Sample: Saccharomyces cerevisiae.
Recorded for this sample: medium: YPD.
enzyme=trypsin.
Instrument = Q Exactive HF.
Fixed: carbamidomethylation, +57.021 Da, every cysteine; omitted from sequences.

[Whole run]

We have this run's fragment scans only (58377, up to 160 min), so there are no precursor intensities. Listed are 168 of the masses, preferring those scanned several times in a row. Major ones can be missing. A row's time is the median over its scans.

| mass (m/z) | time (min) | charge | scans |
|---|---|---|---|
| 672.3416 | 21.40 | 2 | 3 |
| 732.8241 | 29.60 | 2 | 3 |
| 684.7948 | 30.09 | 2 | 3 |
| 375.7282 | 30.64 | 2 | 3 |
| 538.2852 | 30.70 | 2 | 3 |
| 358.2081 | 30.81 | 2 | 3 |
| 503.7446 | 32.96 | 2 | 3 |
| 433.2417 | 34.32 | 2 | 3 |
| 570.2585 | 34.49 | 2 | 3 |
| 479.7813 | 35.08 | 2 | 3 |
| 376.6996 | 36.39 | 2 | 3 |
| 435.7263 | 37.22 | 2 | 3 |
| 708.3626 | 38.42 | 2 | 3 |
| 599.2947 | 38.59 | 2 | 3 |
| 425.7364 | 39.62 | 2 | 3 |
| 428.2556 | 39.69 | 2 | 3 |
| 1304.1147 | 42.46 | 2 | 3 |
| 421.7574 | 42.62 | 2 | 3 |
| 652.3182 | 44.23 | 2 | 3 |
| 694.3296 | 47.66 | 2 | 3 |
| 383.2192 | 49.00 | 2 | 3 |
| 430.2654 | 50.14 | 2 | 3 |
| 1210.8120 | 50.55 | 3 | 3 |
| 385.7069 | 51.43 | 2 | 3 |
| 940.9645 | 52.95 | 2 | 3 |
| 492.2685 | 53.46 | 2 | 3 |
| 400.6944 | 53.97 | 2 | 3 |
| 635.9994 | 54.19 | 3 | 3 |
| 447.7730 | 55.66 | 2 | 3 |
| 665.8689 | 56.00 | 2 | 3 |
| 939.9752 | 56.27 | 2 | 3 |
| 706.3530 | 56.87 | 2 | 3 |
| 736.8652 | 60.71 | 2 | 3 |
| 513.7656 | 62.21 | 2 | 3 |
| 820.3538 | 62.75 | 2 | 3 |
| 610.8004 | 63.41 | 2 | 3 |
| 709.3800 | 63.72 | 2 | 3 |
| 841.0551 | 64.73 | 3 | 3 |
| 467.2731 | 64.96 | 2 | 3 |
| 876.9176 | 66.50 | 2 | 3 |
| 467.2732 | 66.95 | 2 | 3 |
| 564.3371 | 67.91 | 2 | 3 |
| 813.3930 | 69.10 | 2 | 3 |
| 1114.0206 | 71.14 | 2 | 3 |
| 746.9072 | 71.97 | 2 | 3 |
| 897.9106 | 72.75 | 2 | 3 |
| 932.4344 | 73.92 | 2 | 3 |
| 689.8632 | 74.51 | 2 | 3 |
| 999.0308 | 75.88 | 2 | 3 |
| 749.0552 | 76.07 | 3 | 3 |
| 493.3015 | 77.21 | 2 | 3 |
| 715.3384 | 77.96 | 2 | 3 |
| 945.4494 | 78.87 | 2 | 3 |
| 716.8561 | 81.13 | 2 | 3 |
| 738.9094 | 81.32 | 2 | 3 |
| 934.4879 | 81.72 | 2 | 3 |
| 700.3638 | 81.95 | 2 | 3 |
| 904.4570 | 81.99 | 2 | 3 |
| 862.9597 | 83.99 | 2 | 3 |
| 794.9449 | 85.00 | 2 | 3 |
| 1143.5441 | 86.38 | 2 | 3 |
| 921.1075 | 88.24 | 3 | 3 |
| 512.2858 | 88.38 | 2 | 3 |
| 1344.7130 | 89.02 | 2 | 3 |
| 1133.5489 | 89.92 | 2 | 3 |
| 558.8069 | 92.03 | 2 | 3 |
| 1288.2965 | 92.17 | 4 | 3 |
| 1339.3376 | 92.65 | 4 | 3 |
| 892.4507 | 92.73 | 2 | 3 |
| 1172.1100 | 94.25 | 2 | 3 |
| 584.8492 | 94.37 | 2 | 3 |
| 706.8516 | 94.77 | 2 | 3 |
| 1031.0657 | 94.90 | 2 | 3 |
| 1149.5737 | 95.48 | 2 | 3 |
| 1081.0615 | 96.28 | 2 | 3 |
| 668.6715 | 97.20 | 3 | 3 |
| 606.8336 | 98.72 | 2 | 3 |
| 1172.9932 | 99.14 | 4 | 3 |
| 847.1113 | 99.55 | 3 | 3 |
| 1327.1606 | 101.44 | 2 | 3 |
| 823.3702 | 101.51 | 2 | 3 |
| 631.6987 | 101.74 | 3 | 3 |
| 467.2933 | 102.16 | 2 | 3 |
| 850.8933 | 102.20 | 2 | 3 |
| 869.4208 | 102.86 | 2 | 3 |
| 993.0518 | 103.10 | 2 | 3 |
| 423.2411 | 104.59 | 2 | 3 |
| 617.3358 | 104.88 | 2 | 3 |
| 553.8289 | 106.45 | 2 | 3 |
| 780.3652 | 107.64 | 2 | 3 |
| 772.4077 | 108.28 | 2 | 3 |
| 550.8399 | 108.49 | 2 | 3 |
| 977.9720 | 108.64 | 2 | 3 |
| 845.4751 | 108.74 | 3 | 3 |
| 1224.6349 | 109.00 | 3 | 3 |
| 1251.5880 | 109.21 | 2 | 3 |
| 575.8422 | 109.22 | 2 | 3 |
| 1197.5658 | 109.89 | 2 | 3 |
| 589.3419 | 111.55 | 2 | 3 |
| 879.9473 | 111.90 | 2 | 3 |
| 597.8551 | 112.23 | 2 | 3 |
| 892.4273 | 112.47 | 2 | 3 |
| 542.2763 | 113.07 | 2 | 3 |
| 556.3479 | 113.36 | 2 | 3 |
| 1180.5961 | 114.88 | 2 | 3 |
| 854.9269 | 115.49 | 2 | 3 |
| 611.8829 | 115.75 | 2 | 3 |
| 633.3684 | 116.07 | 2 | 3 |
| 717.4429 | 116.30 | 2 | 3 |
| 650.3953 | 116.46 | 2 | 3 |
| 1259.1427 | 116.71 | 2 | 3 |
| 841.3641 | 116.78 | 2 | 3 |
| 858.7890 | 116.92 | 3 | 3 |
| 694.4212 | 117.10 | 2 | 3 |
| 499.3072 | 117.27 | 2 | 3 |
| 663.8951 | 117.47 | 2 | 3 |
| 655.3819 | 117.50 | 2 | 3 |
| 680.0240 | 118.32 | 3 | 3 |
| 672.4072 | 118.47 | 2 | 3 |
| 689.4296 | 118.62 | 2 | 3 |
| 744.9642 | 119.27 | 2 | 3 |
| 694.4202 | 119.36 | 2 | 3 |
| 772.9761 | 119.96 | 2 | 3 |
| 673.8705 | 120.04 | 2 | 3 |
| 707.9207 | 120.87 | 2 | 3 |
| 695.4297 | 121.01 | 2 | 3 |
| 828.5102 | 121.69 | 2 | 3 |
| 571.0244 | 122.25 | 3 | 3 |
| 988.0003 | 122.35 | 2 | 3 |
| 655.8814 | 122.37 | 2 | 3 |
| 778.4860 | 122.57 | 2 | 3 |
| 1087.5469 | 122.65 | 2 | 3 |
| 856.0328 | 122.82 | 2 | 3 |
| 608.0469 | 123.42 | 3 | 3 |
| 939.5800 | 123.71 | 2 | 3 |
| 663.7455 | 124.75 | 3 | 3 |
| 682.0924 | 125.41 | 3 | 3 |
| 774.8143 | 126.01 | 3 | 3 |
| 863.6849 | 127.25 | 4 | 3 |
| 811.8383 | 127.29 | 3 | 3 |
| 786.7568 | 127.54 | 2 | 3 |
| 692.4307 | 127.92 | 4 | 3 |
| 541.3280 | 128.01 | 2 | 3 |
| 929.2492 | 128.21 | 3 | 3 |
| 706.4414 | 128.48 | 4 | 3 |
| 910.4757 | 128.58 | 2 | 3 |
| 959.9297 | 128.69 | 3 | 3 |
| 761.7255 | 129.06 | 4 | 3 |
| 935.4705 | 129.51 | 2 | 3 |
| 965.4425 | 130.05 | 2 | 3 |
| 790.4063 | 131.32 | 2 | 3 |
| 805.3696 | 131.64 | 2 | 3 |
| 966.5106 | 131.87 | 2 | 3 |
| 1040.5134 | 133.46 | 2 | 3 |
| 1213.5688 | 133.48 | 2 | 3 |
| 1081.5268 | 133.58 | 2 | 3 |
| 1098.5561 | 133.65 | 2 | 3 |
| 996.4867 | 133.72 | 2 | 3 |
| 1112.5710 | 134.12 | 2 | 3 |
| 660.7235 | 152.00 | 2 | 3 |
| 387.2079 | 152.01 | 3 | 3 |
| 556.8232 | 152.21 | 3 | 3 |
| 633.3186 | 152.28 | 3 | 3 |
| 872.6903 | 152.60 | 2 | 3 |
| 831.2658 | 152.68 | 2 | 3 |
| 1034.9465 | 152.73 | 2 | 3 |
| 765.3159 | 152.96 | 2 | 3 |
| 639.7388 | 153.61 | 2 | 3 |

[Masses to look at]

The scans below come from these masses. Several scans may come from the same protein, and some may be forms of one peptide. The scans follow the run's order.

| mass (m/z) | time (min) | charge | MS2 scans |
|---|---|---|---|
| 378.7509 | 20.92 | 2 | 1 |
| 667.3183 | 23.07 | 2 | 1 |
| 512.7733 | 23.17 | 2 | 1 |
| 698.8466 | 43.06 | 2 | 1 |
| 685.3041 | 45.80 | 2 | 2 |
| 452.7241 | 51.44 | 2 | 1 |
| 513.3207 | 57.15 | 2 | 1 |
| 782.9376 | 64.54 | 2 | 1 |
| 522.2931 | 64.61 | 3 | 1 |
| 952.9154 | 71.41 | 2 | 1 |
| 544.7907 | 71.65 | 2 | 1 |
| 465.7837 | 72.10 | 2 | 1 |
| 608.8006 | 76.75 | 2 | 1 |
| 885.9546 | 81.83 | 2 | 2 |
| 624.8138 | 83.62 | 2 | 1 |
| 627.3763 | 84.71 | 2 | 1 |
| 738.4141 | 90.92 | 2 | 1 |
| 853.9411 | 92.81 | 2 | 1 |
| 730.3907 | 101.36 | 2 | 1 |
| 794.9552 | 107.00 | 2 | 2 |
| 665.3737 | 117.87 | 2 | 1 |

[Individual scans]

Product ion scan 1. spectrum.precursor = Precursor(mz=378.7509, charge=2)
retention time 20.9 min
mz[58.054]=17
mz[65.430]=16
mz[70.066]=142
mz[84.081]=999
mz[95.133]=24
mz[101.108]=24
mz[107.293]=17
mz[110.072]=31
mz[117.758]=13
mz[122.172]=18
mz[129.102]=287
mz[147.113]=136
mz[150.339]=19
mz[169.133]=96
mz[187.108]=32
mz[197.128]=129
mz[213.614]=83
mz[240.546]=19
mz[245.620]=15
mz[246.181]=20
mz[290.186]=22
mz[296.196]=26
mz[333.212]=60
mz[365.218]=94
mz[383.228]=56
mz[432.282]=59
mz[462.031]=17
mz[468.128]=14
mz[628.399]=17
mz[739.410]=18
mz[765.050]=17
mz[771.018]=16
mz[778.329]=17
First choice: KPVVSVK - 0.90
Ion assignments:
  70.066 immonium P
  84.081 immonium K-NH3
  101.108 a1
  129.102 y1-H2O
  147.113 y1
  246.181 y2
  333.212 y3
  432.282 y4
  628.399 y6

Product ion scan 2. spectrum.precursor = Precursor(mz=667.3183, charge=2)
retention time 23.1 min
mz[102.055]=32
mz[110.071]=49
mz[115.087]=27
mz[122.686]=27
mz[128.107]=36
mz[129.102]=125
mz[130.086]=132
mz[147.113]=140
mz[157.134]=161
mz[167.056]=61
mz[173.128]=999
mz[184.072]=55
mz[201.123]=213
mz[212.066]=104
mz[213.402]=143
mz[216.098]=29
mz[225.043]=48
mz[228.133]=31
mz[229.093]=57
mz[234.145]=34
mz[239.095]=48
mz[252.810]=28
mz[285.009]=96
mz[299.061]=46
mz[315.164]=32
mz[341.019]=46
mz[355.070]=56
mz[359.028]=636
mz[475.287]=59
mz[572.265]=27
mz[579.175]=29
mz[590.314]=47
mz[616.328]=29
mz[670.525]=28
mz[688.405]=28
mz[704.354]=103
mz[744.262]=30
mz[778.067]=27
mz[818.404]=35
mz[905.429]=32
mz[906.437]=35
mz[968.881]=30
First choice: SINNSNNDNTIK - 0.99
Ion assignments:
  129.102 y1-H2O
  130.086 y1-NH3
  147.113 y1
  173.128 a2
  201.123 b2
  216.098 int NT
  228.133 int IN
  229.093 int NN
  315.164 b3
  475.287 y4
  590.314 y5
  704.354 y6
  818.404 y7
  905.429 y8
  906.437 y8 M+1

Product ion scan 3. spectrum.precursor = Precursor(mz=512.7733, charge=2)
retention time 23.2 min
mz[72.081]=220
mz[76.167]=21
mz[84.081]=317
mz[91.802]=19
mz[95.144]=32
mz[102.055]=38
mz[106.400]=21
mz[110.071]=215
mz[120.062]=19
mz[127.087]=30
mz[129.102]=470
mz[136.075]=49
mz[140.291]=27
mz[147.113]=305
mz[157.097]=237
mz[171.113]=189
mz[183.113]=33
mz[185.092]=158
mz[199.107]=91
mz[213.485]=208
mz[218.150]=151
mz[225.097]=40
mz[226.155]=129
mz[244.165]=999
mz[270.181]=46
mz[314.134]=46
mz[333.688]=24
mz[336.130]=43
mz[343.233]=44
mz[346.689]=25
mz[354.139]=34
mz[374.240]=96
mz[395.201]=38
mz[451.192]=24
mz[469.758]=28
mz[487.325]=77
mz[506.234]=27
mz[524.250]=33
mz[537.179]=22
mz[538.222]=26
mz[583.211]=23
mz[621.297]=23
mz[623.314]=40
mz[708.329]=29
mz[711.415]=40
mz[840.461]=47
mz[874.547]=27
First choice: SPESHIGVAK - 0.99
Ion assignments:
  72.081 immonium V
  84.081 immonium K-NH3
  102.055 immonium E
  110.071 immonium H
  129.102 y1-H2O
  147.113 y1
  157.097 a2
  171.113 int IG
  185.092 b2
  218.150 y2
  225.097 int SH
  244.165 y5^2
  270.181 int IGV
  314.134 b3
  336.130 int ESH-H2O
  354.139 int ESH
  374.240 y4
  395.201 b8-H2O^2
  451.192 int PESH
  487.325 y5
  538.222 b5
  621.297 int PESHIG
  708.329 b7
  711.415 y7
  840.461 y8

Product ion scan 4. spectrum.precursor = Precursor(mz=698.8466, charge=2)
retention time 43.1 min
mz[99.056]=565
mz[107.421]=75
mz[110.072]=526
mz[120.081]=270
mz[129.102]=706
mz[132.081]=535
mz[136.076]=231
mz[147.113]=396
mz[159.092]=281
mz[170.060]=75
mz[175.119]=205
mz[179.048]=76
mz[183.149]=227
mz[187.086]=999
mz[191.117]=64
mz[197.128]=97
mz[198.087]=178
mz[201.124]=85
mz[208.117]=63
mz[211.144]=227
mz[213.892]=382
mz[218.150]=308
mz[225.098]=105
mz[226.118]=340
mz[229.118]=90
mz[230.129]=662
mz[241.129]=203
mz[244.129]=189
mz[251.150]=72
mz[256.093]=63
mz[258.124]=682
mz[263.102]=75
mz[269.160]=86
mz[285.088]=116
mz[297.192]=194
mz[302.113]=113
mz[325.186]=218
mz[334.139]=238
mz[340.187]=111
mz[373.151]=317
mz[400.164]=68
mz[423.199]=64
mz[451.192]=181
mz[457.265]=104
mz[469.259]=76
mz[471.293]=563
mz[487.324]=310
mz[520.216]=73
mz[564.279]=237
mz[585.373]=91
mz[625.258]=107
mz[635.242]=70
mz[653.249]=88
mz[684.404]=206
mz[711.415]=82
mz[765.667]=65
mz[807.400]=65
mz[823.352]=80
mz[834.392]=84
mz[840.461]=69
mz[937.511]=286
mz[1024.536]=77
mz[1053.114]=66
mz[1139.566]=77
Compared with scan 3, the neutral mass is about 372.15 Da heavier. Recurring here: that scan's y1, y2, y5, y7 and y8.
First choice: AWDSPESHIGVAK - 0.98
Ion assignments:
  110.072 immonium H
  129.102 y1-H2O
  147.113 y1
  159.092 immonium W
  201.124 y2-NH3
  218.150 y2
  230.129 a2
  258.124 b2
  373.151 b3
  451.192 int PESH
  469.259 y9^2
  487.324 y5
  564.279 int PESHI
  711.415 y7
  840.461 y8
  937.511 y9
  1024.536 y10
  1139.566 y11

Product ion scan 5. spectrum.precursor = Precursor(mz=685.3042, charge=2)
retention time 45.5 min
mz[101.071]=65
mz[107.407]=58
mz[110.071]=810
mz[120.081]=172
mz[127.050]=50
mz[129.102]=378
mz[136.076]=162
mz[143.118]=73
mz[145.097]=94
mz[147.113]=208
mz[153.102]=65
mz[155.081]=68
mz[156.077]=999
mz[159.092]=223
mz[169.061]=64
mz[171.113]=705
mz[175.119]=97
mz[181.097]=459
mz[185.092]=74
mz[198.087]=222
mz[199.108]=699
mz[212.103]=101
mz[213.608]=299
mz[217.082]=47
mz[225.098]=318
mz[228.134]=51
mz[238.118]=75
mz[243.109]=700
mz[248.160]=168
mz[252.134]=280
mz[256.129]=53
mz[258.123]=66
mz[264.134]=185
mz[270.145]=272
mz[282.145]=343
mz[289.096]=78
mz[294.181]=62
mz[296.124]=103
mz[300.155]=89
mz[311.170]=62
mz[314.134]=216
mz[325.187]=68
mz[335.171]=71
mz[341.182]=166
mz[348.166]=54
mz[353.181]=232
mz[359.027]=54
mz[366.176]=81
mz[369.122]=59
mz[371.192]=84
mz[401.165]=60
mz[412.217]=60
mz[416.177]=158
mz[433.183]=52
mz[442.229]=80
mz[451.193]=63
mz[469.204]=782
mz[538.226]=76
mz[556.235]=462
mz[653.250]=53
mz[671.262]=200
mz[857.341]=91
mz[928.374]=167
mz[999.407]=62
First choice: TPTAAAWDSPESH - 0.99
Ion assignments:
  110.071 immonium H
  156.077 y1
  159.092 immonium W
  171.113 a2
  181.097 b2-H2O
  185.092 int SP
  199.108 b2
  217.082 int ES
  225.098 y2-H2O
  243.109 y2
  252.134 int PTA-H2O
  258.123 int AW
  270.145 int PTA
  282.145 b3-H2O
  296.124 int SPE-H2O
  300.155 b3
  314.134 int SPE
  341.182 int PTAA
  353.181 b4-H2O
  371.192 b4
  401.165 int SPES
  412.217 int PTAAA
  442.229 b5
  451.193 y4-H2O
  469.204 y4
  538.226 y5-H2O
  556.235 y5
  653.250 y6-H2O
  671.262 y6
  857.341 y7
  928.374 y8
  999.407 y9

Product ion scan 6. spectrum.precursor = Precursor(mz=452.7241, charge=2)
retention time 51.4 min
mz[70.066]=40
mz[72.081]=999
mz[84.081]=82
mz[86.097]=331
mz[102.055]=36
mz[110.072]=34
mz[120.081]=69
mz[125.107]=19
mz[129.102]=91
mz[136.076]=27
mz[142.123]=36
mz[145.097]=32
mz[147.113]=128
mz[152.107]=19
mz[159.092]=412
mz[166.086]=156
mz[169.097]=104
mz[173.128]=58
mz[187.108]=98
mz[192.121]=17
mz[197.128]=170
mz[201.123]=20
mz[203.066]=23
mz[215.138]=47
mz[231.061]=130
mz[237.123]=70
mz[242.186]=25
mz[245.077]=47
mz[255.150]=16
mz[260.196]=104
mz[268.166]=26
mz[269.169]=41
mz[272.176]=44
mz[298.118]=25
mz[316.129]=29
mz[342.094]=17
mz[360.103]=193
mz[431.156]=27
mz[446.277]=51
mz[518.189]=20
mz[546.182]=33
First choice: not identified

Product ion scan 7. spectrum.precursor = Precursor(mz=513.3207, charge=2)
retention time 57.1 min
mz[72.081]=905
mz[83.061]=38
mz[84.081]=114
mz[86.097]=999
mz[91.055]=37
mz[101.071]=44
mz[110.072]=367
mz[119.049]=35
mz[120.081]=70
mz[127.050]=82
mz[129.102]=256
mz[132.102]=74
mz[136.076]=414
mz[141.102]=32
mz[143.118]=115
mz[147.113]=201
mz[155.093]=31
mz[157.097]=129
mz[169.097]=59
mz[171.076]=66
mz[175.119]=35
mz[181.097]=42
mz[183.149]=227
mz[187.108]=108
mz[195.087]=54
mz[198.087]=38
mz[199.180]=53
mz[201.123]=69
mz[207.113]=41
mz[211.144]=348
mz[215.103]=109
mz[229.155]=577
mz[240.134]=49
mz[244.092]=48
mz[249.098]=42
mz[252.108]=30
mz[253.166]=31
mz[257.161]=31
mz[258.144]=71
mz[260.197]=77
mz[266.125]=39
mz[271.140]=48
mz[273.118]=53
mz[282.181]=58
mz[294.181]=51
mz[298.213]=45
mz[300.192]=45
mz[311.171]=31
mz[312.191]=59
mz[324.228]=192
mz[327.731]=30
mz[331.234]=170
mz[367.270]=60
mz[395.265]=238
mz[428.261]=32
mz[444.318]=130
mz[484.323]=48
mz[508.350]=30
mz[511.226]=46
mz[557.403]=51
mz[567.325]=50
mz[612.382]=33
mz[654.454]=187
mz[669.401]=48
First choice: VGNTPLIALK - 0.99
Ion assignments:
  72.081 immonium V
  84.081 immonium K-NH3
  86.097 immonium L/I
  129.102 a2
  147.113 y1
  157.097 b2
  183.149 int PL-CO
  211.144 int PL
  260.197 y2
  271.140 b3
  273.118 int GNT
  294.181 int TPL-H2O
  298.213 int LIA
  312.191 int TPL
  324.228 int PLI
  327.731 y6^2
  331.234 y3
  395.265 int PLIA
  444.318 y4
  508.350 int PLIAL
  557.403 y5
  654.454 y6

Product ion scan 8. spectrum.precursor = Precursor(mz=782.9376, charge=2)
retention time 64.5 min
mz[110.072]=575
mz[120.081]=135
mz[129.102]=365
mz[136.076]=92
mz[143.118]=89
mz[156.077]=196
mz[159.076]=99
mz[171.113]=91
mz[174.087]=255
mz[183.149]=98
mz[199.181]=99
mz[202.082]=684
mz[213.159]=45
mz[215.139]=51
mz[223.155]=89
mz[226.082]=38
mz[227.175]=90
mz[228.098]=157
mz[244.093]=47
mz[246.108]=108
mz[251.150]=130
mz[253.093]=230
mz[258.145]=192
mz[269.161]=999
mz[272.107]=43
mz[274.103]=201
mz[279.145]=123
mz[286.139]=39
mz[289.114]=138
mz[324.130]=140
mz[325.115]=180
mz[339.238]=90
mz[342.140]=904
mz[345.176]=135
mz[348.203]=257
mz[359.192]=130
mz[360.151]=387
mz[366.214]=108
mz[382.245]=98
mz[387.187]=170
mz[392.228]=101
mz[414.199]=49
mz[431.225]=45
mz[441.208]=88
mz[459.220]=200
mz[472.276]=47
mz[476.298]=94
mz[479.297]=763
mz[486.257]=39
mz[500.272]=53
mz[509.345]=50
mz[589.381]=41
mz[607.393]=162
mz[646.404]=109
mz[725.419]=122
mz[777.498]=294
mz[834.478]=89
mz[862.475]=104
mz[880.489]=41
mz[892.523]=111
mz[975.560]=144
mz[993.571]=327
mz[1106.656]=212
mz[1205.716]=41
First choice: NSSAVITDGLKPIHI - 0.99
Ion assignments:
  110.072 immonium H
  143.118 int AV-CO
  159.076 int SA
  171.113 int AV
  174.087 a2
  202.082 b2
  213.159 int VI
  215.139 int IT
  228.098 int SSA-H2O
  246.108 int SSA
  251.150 y2-H2O
  258.145 int SAV
  269.161 y2
  274.103 int TDG
  286.139 int DGL
  289.114 b3
  339.238 int LKP
  342.140 b4-H2O
  345.176 int SSAV
  348.203 int PIH
  360.151 b4
  382.245 y3
  387.187 int ITDG
  431.225 a5
  441.208 b5-H2O
  459.220 b5
  476.298 int KPIH
  479.297 y4
  607.393 y5
  777.498 y7
  892.523 y8
  975.560 y9-H2O
  993.571 y9
  1106.656 y10
  1205.716 y11

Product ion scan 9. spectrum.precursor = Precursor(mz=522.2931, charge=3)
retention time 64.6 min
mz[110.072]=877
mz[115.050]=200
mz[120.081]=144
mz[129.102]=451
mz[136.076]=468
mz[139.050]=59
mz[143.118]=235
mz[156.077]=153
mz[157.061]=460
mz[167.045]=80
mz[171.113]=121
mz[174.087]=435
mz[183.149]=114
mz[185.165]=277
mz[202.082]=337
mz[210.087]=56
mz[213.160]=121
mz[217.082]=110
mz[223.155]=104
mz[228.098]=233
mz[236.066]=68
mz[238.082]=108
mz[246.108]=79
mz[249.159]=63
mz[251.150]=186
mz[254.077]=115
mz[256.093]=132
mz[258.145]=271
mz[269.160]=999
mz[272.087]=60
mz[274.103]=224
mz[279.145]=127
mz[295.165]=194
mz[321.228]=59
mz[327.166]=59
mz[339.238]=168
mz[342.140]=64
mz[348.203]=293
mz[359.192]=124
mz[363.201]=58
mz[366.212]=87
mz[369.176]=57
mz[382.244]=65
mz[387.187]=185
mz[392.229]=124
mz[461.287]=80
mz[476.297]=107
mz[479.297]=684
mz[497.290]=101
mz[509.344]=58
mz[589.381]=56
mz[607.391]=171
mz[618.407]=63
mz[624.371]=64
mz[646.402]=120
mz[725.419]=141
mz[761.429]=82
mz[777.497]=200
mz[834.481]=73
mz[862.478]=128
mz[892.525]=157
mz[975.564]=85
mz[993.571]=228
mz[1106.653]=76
The same neutral mass as scan 8, in a different charge state and at about the same time. Shared peaks include that scan's y2, y3, y4, y5, y7, y8, y9 and y10.
First choice: NSSAVITDGLKPIHI - 0.99
Ion assignments:
  110.072 immonium H
  174.087 a2
  202.082 b2
  228.098 int SSA-H2O
  246.108 int SSA
  251.150 y2-H2O
  256.093 int TDG-H2O
  258.145 int SAV
  269.160 y2
  272.087 b3-NH3
  274.103 int TDG
  339.238 int LKP
  342.140 b4-H2O
  348.203 int PIH
  382.244 y3
  387.187 int ITDG
  461.287 y4-H2O
  476.297 int KPIH
  479.297 y4
  497.290 y9^2
  607.391 y5
  777.497 y7
  892.525 y8
  975.564 y9-H2O
  993.571 y9
  1106.653 y10

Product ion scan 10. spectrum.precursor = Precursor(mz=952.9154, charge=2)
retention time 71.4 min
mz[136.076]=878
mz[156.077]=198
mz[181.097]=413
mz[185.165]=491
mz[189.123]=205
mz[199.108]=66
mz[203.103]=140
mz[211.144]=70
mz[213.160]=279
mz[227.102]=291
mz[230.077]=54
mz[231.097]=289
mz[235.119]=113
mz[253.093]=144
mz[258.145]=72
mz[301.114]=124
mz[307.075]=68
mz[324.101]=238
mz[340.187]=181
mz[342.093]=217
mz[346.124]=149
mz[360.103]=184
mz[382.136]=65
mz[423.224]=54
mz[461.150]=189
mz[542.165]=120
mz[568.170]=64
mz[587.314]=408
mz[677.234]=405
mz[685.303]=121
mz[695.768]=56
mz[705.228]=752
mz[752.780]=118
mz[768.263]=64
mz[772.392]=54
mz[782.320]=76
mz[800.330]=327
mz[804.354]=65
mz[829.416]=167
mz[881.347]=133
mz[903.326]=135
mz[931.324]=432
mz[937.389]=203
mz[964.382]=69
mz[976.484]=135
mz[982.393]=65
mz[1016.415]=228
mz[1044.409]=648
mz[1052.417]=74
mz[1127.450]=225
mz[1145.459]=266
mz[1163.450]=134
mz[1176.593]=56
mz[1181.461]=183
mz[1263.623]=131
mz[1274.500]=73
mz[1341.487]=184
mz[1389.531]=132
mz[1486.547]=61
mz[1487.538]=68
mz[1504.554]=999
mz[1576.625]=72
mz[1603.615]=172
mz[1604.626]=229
First choice: YCEDHPELTEDDVIVA - 0.99
Ion assignments:
  136.076 immonium Y
  185.165 int VI-CO
  189.123 y2
  199.108 int PE-CO
  203.103 int TE-CO
  213.160 int VI
  227.102 int PE
  231.097 int TE
  235.119 int HP
  253.093 int DH
  324.101 b2
  340.187 int PEL
  342.093 int EDD-H2O
  346.124 int TED
  360.103 int EDD
  382.136 int EDH
  461.150 int TEDD
  542.165 int CEDH
  568.170 b4
  677.234 a5
  685.303 int PELTED
  705.228 b5
  752.780 b12^2
  903.326 a7
  931.324 b7
  1016.415 a8
  1044.409 b8
  1127.450 b9-H2O
  1145.459 b9
  1274.500 b10
  1389.531 b11
  1486.547 b12-H2O
  1487.538 b12-H2O M+1
  1504.554 b12
  1603.615 b13
  1604.626 b13 M+1

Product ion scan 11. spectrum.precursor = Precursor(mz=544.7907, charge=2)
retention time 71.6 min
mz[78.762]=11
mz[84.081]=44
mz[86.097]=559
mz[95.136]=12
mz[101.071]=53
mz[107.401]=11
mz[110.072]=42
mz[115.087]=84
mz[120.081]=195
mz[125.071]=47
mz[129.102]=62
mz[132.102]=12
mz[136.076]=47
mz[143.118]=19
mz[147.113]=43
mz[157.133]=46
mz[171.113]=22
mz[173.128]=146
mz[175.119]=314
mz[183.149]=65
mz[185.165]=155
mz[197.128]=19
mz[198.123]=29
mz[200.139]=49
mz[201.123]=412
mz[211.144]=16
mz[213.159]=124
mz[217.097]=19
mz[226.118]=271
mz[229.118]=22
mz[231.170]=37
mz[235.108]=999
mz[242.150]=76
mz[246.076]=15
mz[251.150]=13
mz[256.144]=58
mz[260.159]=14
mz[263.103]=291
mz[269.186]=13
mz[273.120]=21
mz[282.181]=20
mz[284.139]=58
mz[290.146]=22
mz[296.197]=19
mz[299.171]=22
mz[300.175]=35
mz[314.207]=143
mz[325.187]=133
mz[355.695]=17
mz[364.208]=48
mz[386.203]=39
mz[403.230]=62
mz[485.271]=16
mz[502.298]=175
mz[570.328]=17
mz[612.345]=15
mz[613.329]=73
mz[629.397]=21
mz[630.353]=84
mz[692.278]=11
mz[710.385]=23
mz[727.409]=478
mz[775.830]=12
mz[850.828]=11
First choice: DFVPQVLDR - 0.99
Ion assignments:
  86.097 immonium L/I
  101.071 immonium Q
  120.081 immonium F
  175.119 y1
  185.165 int VL-CO
  197.128 int VP
  198.123 int PQ-CO
  201.123 int LD-CO
  213.159 int VL
  226.118 int PQ
  229.118 int LD
  235.108 a2
  263.103 b2
  273.120 y2-NH3
  290.146 y2
  325.187 int VPQ
  355.695 y6-NH3^2
  364.208 y6^2
  386.203 y3-NH3
  403.230 y3
  485.271 y4-NH3
  502.298 y4
  612.345 y5-H2O
  613.329 y5-NH3
  630.353 y5
  710.385 y6-NH3
  727.409 y6

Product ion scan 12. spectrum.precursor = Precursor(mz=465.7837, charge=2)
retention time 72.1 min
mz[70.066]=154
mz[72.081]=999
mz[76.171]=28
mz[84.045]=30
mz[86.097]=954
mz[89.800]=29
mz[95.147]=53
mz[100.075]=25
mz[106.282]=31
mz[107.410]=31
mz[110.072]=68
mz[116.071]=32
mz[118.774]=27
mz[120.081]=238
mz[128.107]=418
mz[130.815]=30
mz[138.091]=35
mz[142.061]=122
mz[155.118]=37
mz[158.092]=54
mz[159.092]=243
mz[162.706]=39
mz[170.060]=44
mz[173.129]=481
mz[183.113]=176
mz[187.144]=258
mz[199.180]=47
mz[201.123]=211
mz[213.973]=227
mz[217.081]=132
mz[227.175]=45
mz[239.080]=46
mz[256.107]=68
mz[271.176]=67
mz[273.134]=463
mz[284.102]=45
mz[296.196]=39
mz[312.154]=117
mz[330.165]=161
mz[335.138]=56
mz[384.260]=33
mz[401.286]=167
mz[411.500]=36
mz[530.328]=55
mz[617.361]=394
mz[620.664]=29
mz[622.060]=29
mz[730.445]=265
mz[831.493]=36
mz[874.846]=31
First choice: VTLSELLR - 0.99
Ion assignments:
  72.081 immonium V
  84.045 immonium E-H2O
  86.097 immonium L/I
  158.092 y1-NH3
  173.129 a2
  183.113 b2-H2O
  199.180 int LL-CO
  201.123 b2
  217.081 int SE
  227.175 int LL
  271.176 y2-NH3
  296.196 b3-H2O
  312.154 int LSE-H2O
  330.165 int LSE
  384.260 y3-NH3
  401.286 y3
  530.328 y4
  617.361 y5
  730.445 y6
  831.493 y7

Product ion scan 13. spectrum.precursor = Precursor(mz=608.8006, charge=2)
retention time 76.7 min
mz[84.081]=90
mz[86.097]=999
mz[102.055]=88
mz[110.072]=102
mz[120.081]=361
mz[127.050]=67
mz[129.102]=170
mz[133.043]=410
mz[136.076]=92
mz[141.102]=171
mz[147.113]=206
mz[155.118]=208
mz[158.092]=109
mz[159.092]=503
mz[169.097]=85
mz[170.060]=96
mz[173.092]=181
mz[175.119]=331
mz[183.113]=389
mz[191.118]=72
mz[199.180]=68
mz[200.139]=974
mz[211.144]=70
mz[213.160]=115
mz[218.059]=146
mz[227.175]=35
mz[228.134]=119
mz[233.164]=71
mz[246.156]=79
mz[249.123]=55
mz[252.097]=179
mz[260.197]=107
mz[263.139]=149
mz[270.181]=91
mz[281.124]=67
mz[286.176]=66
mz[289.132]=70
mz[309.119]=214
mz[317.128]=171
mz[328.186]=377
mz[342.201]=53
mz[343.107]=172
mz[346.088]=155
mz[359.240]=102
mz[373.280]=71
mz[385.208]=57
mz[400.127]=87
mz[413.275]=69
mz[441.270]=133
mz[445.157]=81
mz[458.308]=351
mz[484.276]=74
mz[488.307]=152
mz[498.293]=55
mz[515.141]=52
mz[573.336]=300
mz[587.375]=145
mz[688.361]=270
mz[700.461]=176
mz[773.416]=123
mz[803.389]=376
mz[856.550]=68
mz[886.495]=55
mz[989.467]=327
First choice: NLWDDDVLAR - 0.99
Ion assignments:
  86.097 immonium L/I
  158.092 y1-NH3
  159.092 immonium W
  175.119 y1
  200.139 a2
  213.160 int VL
  228.134 b2
  246.156 y2
  328.186 int DVL
  346.088 int DDD
  359.240 y3
  445.157 int DDDV
  458.308 y4
  573.336 y5
  688.361 y6
  803.389 y7
  989.467 y8

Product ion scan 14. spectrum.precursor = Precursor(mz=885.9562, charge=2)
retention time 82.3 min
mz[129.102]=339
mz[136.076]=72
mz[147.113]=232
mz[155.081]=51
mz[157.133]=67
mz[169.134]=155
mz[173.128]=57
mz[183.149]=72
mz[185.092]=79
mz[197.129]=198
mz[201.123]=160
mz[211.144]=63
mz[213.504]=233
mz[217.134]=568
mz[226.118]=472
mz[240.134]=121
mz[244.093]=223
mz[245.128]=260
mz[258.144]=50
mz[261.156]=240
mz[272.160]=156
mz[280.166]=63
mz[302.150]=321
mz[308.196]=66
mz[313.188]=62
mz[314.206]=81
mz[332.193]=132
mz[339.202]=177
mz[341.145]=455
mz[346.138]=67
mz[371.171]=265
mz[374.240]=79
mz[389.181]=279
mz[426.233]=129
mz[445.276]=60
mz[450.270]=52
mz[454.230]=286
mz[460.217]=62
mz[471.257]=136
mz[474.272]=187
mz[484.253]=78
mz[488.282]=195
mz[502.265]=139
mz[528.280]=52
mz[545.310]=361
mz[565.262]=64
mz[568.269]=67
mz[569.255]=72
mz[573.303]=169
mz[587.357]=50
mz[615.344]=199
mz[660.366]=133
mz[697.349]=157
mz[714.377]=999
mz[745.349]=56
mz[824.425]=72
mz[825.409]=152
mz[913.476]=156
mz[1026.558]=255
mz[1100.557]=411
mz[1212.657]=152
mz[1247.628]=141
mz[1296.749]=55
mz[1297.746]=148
First choice: GADPFGSILAQPENLNK - 0.99
Ion assignments:
  129.102 y1-H2O
  147.113 y1
  240.134 int GSI-H2O
  244.093 b3
  258.144 int GSI
  261.156 y2
  302.150 int PFG
  313.188 int LAQ
  314.206 int SIL
  341.145 b4
  374.240 y3
  389.181 int PFGS
  454.230 int PENL
  471.257 y4-NH3
  488.282 y4
  502.265 int PFGSI
  568.269 int PENLN
  697.349 y6-NH3
  714.377 y6
  745.349 b8
  824.425 y7-H2O
  825.409 y7-NH3
  913.476 y8
  1026.558 y9

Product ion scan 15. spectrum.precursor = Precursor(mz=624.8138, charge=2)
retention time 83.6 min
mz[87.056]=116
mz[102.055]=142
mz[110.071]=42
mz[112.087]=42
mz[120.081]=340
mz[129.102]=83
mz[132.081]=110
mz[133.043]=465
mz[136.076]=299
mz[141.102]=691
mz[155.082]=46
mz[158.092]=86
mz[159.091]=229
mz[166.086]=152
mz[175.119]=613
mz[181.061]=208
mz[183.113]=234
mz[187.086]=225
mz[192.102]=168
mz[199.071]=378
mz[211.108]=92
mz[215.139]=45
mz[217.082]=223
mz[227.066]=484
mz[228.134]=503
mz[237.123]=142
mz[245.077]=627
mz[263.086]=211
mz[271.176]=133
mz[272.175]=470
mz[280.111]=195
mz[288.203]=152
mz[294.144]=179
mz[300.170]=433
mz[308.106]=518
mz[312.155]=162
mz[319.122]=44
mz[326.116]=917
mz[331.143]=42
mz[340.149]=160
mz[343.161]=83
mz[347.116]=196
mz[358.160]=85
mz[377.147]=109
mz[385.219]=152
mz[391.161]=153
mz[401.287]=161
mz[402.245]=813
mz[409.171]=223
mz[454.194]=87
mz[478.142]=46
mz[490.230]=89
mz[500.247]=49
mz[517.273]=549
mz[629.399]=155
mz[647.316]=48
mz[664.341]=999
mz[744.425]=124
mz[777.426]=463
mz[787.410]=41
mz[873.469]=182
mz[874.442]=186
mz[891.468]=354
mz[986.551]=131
First choice: EDLNLFDNLR - 0.99
Ion assignments:
  87.056 immonium N
  102.055 a1
  112.087 immonium R-NH3
  120.081 immonium F
  158.092 y1-NH3
  175.119 y1
  217.082 a2
  227.066 b2-H2O
  228.134 int LN
  245.077 b2
  271.176 y2-NH3
  288.203 y2
  340.149 b3-H2O
  343.161 int DLN
  358.160 b3
  377.147 int FDN
  385.219 y3-NH3
  402.245 y3
  454.194 b4-H2O
  490.230 int NLFD
  500.247 y4-NH3
  517.273 y4
  647.316 y5-NH3
  664.341 y5
  777.426 y6
  874.442 y7-NH3
  891.468 y7

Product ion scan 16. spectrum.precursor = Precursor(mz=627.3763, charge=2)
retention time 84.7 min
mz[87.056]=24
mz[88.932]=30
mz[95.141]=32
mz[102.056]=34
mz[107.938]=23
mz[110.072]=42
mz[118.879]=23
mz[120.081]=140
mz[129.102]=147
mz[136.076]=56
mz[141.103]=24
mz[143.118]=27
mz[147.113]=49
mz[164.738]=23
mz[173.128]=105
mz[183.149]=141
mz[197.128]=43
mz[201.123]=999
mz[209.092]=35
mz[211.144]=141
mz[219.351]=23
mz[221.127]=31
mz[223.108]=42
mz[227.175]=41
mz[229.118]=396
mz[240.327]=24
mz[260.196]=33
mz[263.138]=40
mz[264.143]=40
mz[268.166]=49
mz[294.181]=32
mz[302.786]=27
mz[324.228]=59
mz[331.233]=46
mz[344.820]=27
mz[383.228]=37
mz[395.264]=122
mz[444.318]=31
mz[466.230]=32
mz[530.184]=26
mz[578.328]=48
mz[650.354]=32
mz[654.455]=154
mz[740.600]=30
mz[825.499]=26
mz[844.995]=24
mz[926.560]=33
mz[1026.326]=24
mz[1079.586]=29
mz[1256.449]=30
Compared with scan 7, the neutral mass is about 228.11 Da heavier. The peaks in common include that scan's y1, y2, y3, y4 and y6.
First choice: DLVGNTPLIALK - 0.99
Ion assignments:
  87.056 immonium N
  129.102 y1-H2O
  147.113 y1
  183.149 int PL-CO
  201.123 a2
  211.144 int PL
  227.175 int LI
  229.118 b2
  260.196 y2
  324.228 int PLI
  331.233 y3
  395.264 int PLIA
  444.318 y4
  654.455 y6
  926.560 y9

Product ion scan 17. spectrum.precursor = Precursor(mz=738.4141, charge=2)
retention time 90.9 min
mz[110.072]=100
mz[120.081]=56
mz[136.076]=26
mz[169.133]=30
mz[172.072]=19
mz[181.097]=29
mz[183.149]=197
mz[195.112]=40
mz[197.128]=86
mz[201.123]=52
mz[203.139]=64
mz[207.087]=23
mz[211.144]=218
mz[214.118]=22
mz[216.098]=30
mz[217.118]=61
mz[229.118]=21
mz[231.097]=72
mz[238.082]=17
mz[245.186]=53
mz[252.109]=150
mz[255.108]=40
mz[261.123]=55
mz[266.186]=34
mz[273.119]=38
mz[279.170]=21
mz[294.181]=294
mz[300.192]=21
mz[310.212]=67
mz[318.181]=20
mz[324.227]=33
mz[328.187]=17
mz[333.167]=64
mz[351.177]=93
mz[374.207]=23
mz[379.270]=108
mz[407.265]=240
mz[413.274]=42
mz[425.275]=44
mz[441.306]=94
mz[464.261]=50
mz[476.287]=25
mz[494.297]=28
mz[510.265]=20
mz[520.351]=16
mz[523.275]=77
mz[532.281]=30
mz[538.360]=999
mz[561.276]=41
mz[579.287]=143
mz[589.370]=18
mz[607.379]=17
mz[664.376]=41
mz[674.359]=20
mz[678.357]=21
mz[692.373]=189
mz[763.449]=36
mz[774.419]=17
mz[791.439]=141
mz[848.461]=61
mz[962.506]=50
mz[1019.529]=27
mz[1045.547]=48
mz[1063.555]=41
First choice: HNVIDLVGNTPLIA - 0.99
Ion assignments:
  110.072 immonium H
  203.139 y2
  252.109 b2
  255.108 int GNT-H2O
  273.119 int GNT
  324.227 int PLI
  328.187 int VID
  333.167 b3-H2O
  351.177 b3
  413.274 y4
  425.275 int TPLI
  464.261 b4
  523.275 b10-H2O^2
  532.281 b10^2
  561.276 b5-H2O
  579.287 b5
  664.376 a6
  674.359 b6-H2O
  692.373 b6
  763.449 a7
  774.419 b7-NH3
  791.439 b7
  848.461 b8
  962.506 b9
  1045.547 b10-H2O
  1063.555 b10

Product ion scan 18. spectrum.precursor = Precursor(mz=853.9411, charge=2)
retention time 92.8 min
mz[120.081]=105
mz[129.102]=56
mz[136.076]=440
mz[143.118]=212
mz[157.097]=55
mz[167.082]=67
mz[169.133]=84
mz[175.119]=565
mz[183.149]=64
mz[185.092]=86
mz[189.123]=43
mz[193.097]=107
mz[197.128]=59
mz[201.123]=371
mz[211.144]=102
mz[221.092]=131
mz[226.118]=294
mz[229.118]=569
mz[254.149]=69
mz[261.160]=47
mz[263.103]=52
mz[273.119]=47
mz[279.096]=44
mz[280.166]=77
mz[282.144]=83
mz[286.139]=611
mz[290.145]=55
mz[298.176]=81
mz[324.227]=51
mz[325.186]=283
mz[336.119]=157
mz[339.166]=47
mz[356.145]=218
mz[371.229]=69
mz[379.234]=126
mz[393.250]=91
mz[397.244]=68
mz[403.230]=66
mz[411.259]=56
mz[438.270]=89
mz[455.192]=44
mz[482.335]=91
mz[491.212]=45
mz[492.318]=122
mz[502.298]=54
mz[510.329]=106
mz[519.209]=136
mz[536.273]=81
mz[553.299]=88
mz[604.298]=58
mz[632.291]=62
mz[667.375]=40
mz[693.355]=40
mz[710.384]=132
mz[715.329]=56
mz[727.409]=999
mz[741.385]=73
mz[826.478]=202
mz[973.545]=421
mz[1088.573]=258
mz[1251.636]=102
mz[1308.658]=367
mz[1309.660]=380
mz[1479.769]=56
Relative to scan 11, the neutral mass is about 618.30 Da heavier. The peaks in common include that scan's y1, y2, y3, y4 and y6.
First choice: VEGIGYDFVPQVLDR - 0.99
Ion assignments:
  120.081 immonium F
  136.076 immonium Y
  169.133 int VP-CO
  175.119 y1
  193.097 int GY-CO
  197.128 int VP
  201.123 a2
  221.092 int GY
  226.118 int PQ
  229.118 b2
  263.103 int DF
  273.119 y2-NH3
  279.096 int YD
  286.139 b3
  290.145 y2
  325.186 int VPQ
  336.119 int GYD
  403.230 y3
  438.270 int PQVL
  502.298 y4
  536.273 y9-NH3^2
  553.299 int PQVLD
  710.384 y6-NH3
  727.409 y6
  826.478 y7
  973.545 y8
  1088.573 y9
  1251.636 y10
  1308.658 y11
  1309.660 y11 M+1

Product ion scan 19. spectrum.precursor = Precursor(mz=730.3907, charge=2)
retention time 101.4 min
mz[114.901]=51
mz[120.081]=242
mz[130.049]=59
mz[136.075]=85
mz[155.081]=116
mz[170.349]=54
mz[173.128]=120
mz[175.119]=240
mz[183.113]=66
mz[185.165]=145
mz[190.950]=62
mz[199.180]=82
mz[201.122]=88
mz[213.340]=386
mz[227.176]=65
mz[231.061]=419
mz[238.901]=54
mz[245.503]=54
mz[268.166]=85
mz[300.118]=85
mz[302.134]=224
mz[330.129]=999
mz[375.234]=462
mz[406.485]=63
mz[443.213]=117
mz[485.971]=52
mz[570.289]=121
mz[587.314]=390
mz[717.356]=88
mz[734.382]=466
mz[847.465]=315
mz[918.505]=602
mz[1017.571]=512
First choice: DDVIVAIFPDSIR - 0.99
Ion assignments:
  120.081 immonium F
  173.128 int SI-CO
  175.119 y1
  183.113 int SI-H2O
  201.122 int SI
  231.061 b2
  300.118 int PDS
  302.134 a3
  330.129 b3
  375.234 y3
  443.213 b4
  570.289 y5-NH3
  587.314 y5
  717.356 y6-NH3
  734.382 y6
  847.465 y7
  918.505 y8
  1017.571 y9

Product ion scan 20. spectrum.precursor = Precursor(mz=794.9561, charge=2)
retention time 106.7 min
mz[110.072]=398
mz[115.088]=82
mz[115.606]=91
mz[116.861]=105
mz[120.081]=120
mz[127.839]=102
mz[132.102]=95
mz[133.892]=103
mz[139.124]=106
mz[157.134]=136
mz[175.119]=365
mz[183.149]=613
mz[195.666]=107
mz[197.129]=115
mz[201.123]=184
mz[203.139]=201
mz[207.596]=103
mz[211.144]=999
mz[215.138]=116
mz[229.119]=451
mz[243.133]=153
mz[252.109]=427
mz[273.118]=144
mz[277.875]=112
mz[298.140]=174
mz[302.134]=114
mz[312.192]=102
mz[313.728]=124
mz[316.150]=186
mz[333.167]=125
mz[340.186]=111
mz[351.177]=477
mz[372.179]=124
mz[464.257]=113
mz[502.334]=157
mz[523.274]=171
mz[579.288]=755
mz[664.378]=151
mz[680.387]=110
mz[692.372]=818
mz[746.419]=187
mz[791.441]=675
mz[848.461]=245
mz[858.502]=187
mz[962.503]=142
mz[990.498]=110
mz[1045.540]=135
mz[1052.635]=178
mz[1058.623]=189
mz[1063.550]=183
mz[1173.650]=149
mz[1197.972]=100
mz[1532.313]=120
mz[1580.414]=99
Compared with scan 17, the neutral mass is about 113.08 Da heavier. Recurring here: that scan's b3, b4, b5, b6, b7, b8, b9 and b10.
First choice: HNVIDLVGNTPLIAL - 0.99
Ion assignments:
  110.072 immonium H
  132.102 y1
  183.149 int PL-CO
  201.123 int ID-CO
  203.139 y2
  211.144 int PL
  229.119 int ID
  252.109 b2
  273.118 int GNT
  312.192 int TPL
  333.167 b3-H2O
  351.177 b3
  464.257 b4
  523.274 b10-H2O^2
  579.288 b5
  664.378 a6
  692.372 b6
  791.441 b7
  848.461 b8
  962.503 b9
  1045.540 b10-H2O
  1063.550 b10

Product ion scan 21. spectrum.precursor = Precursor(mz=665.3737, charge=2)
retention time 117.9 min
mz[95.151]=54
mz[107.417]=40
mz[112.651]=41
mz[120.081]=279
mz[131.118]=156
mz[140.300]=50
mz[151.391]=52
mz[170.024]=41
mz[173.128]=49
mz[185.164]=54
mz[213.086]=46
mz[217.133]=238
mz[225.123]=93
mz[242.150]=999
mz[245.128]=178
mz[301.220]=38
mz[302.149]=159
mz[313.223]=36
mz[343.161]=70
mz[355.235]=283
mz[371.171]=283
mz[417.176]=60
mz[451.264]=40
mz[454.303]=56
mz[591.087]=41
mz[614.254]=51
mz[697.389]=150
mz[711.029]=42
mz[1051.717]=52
First choice: IQIVGADPFGSIL - 0.80; alternatively other - 0.20
Ion assignments:
  120.081 immonium F
  213.086 int DP
  217.133 int PF-CO
  225.123 b2-NH3
  242.150 b2
  245.128 int PF
  302.149 int PFG
  343.161 int VGAD
  355.235 b3
  417.176 int DPFG
  454.303 b4
  697.389 b7

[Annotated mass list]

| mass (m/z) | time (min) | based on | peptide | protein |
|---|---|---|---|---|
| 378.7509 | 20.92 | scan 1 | KPVVSVK | CYS4 |
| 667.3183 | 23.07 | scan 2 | SINNSNNDNTIK | CYS4 |
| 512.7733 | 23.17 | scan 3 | SPESHIGVAK | CYS4 |
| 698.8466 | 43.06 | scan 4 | AWDSPESHIGVAK | CYS4 |
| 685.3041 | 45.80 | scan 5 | TPTAAAWDSPESH | CYS4 |
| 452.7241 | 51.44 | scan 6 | no label | - |
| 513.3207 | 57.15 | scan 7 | VGNTPLIALK | CYS4 |
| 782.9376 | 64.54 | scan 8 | NSSAVITDGLKPIHI | CYS4 |
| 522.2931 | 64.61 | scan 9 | NSSAVITDGLKPIHI | CYS4 |
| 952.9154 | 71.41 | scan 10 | YCEDHPELTEDDVIVA | CYS4 |
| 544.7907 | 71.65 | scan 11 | DFVPQVLDR | CYS4 |
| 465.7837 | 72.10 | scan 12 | VTLSELLR | CYS4 |
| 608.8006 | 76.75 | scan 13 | NLWDDDVLAR | CYS4 |
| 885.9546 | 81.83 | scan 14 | GADPFGSILAQPENLNK | CYS4 |
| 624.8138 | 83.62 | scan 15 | EDLNLFDNLR | CYS4 |
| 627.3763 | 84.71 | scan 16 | DLVGNTPLIALK | CYS4 |
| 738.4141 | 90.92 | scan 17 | HNVIDLVGNTPLIA | CYS4 |
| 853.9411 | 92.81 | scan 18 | VEGIGYDFVPQVLDR | CYS4 |
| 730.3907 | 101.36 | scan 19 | DDVIVAIFPDSIR | CYS4 |
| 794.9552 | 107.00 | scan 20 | HNVIDLVGNTPLIAL | CYS4 |
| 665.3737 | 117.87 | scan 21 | IQIVGADPFGSIL (uncertain) | CYS4, if the peptide is right |

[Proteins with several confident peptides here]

- Scans 1, 2, 3, 4, 5, 7, 8, 9, 10, 11, 12, 13, 14, 15, 16, 17, 18, 19 and 20: 18 peptides of Cystathionine beta-synthase (CYS4, P32582). These scans cover residues 12-27, 126-143, 180-189, 219-235, 243-257, 300-322, 338-347, 375-381, 414-421, 424-435 and 482-496 of its 507 residues. Scan 21 may belong here too.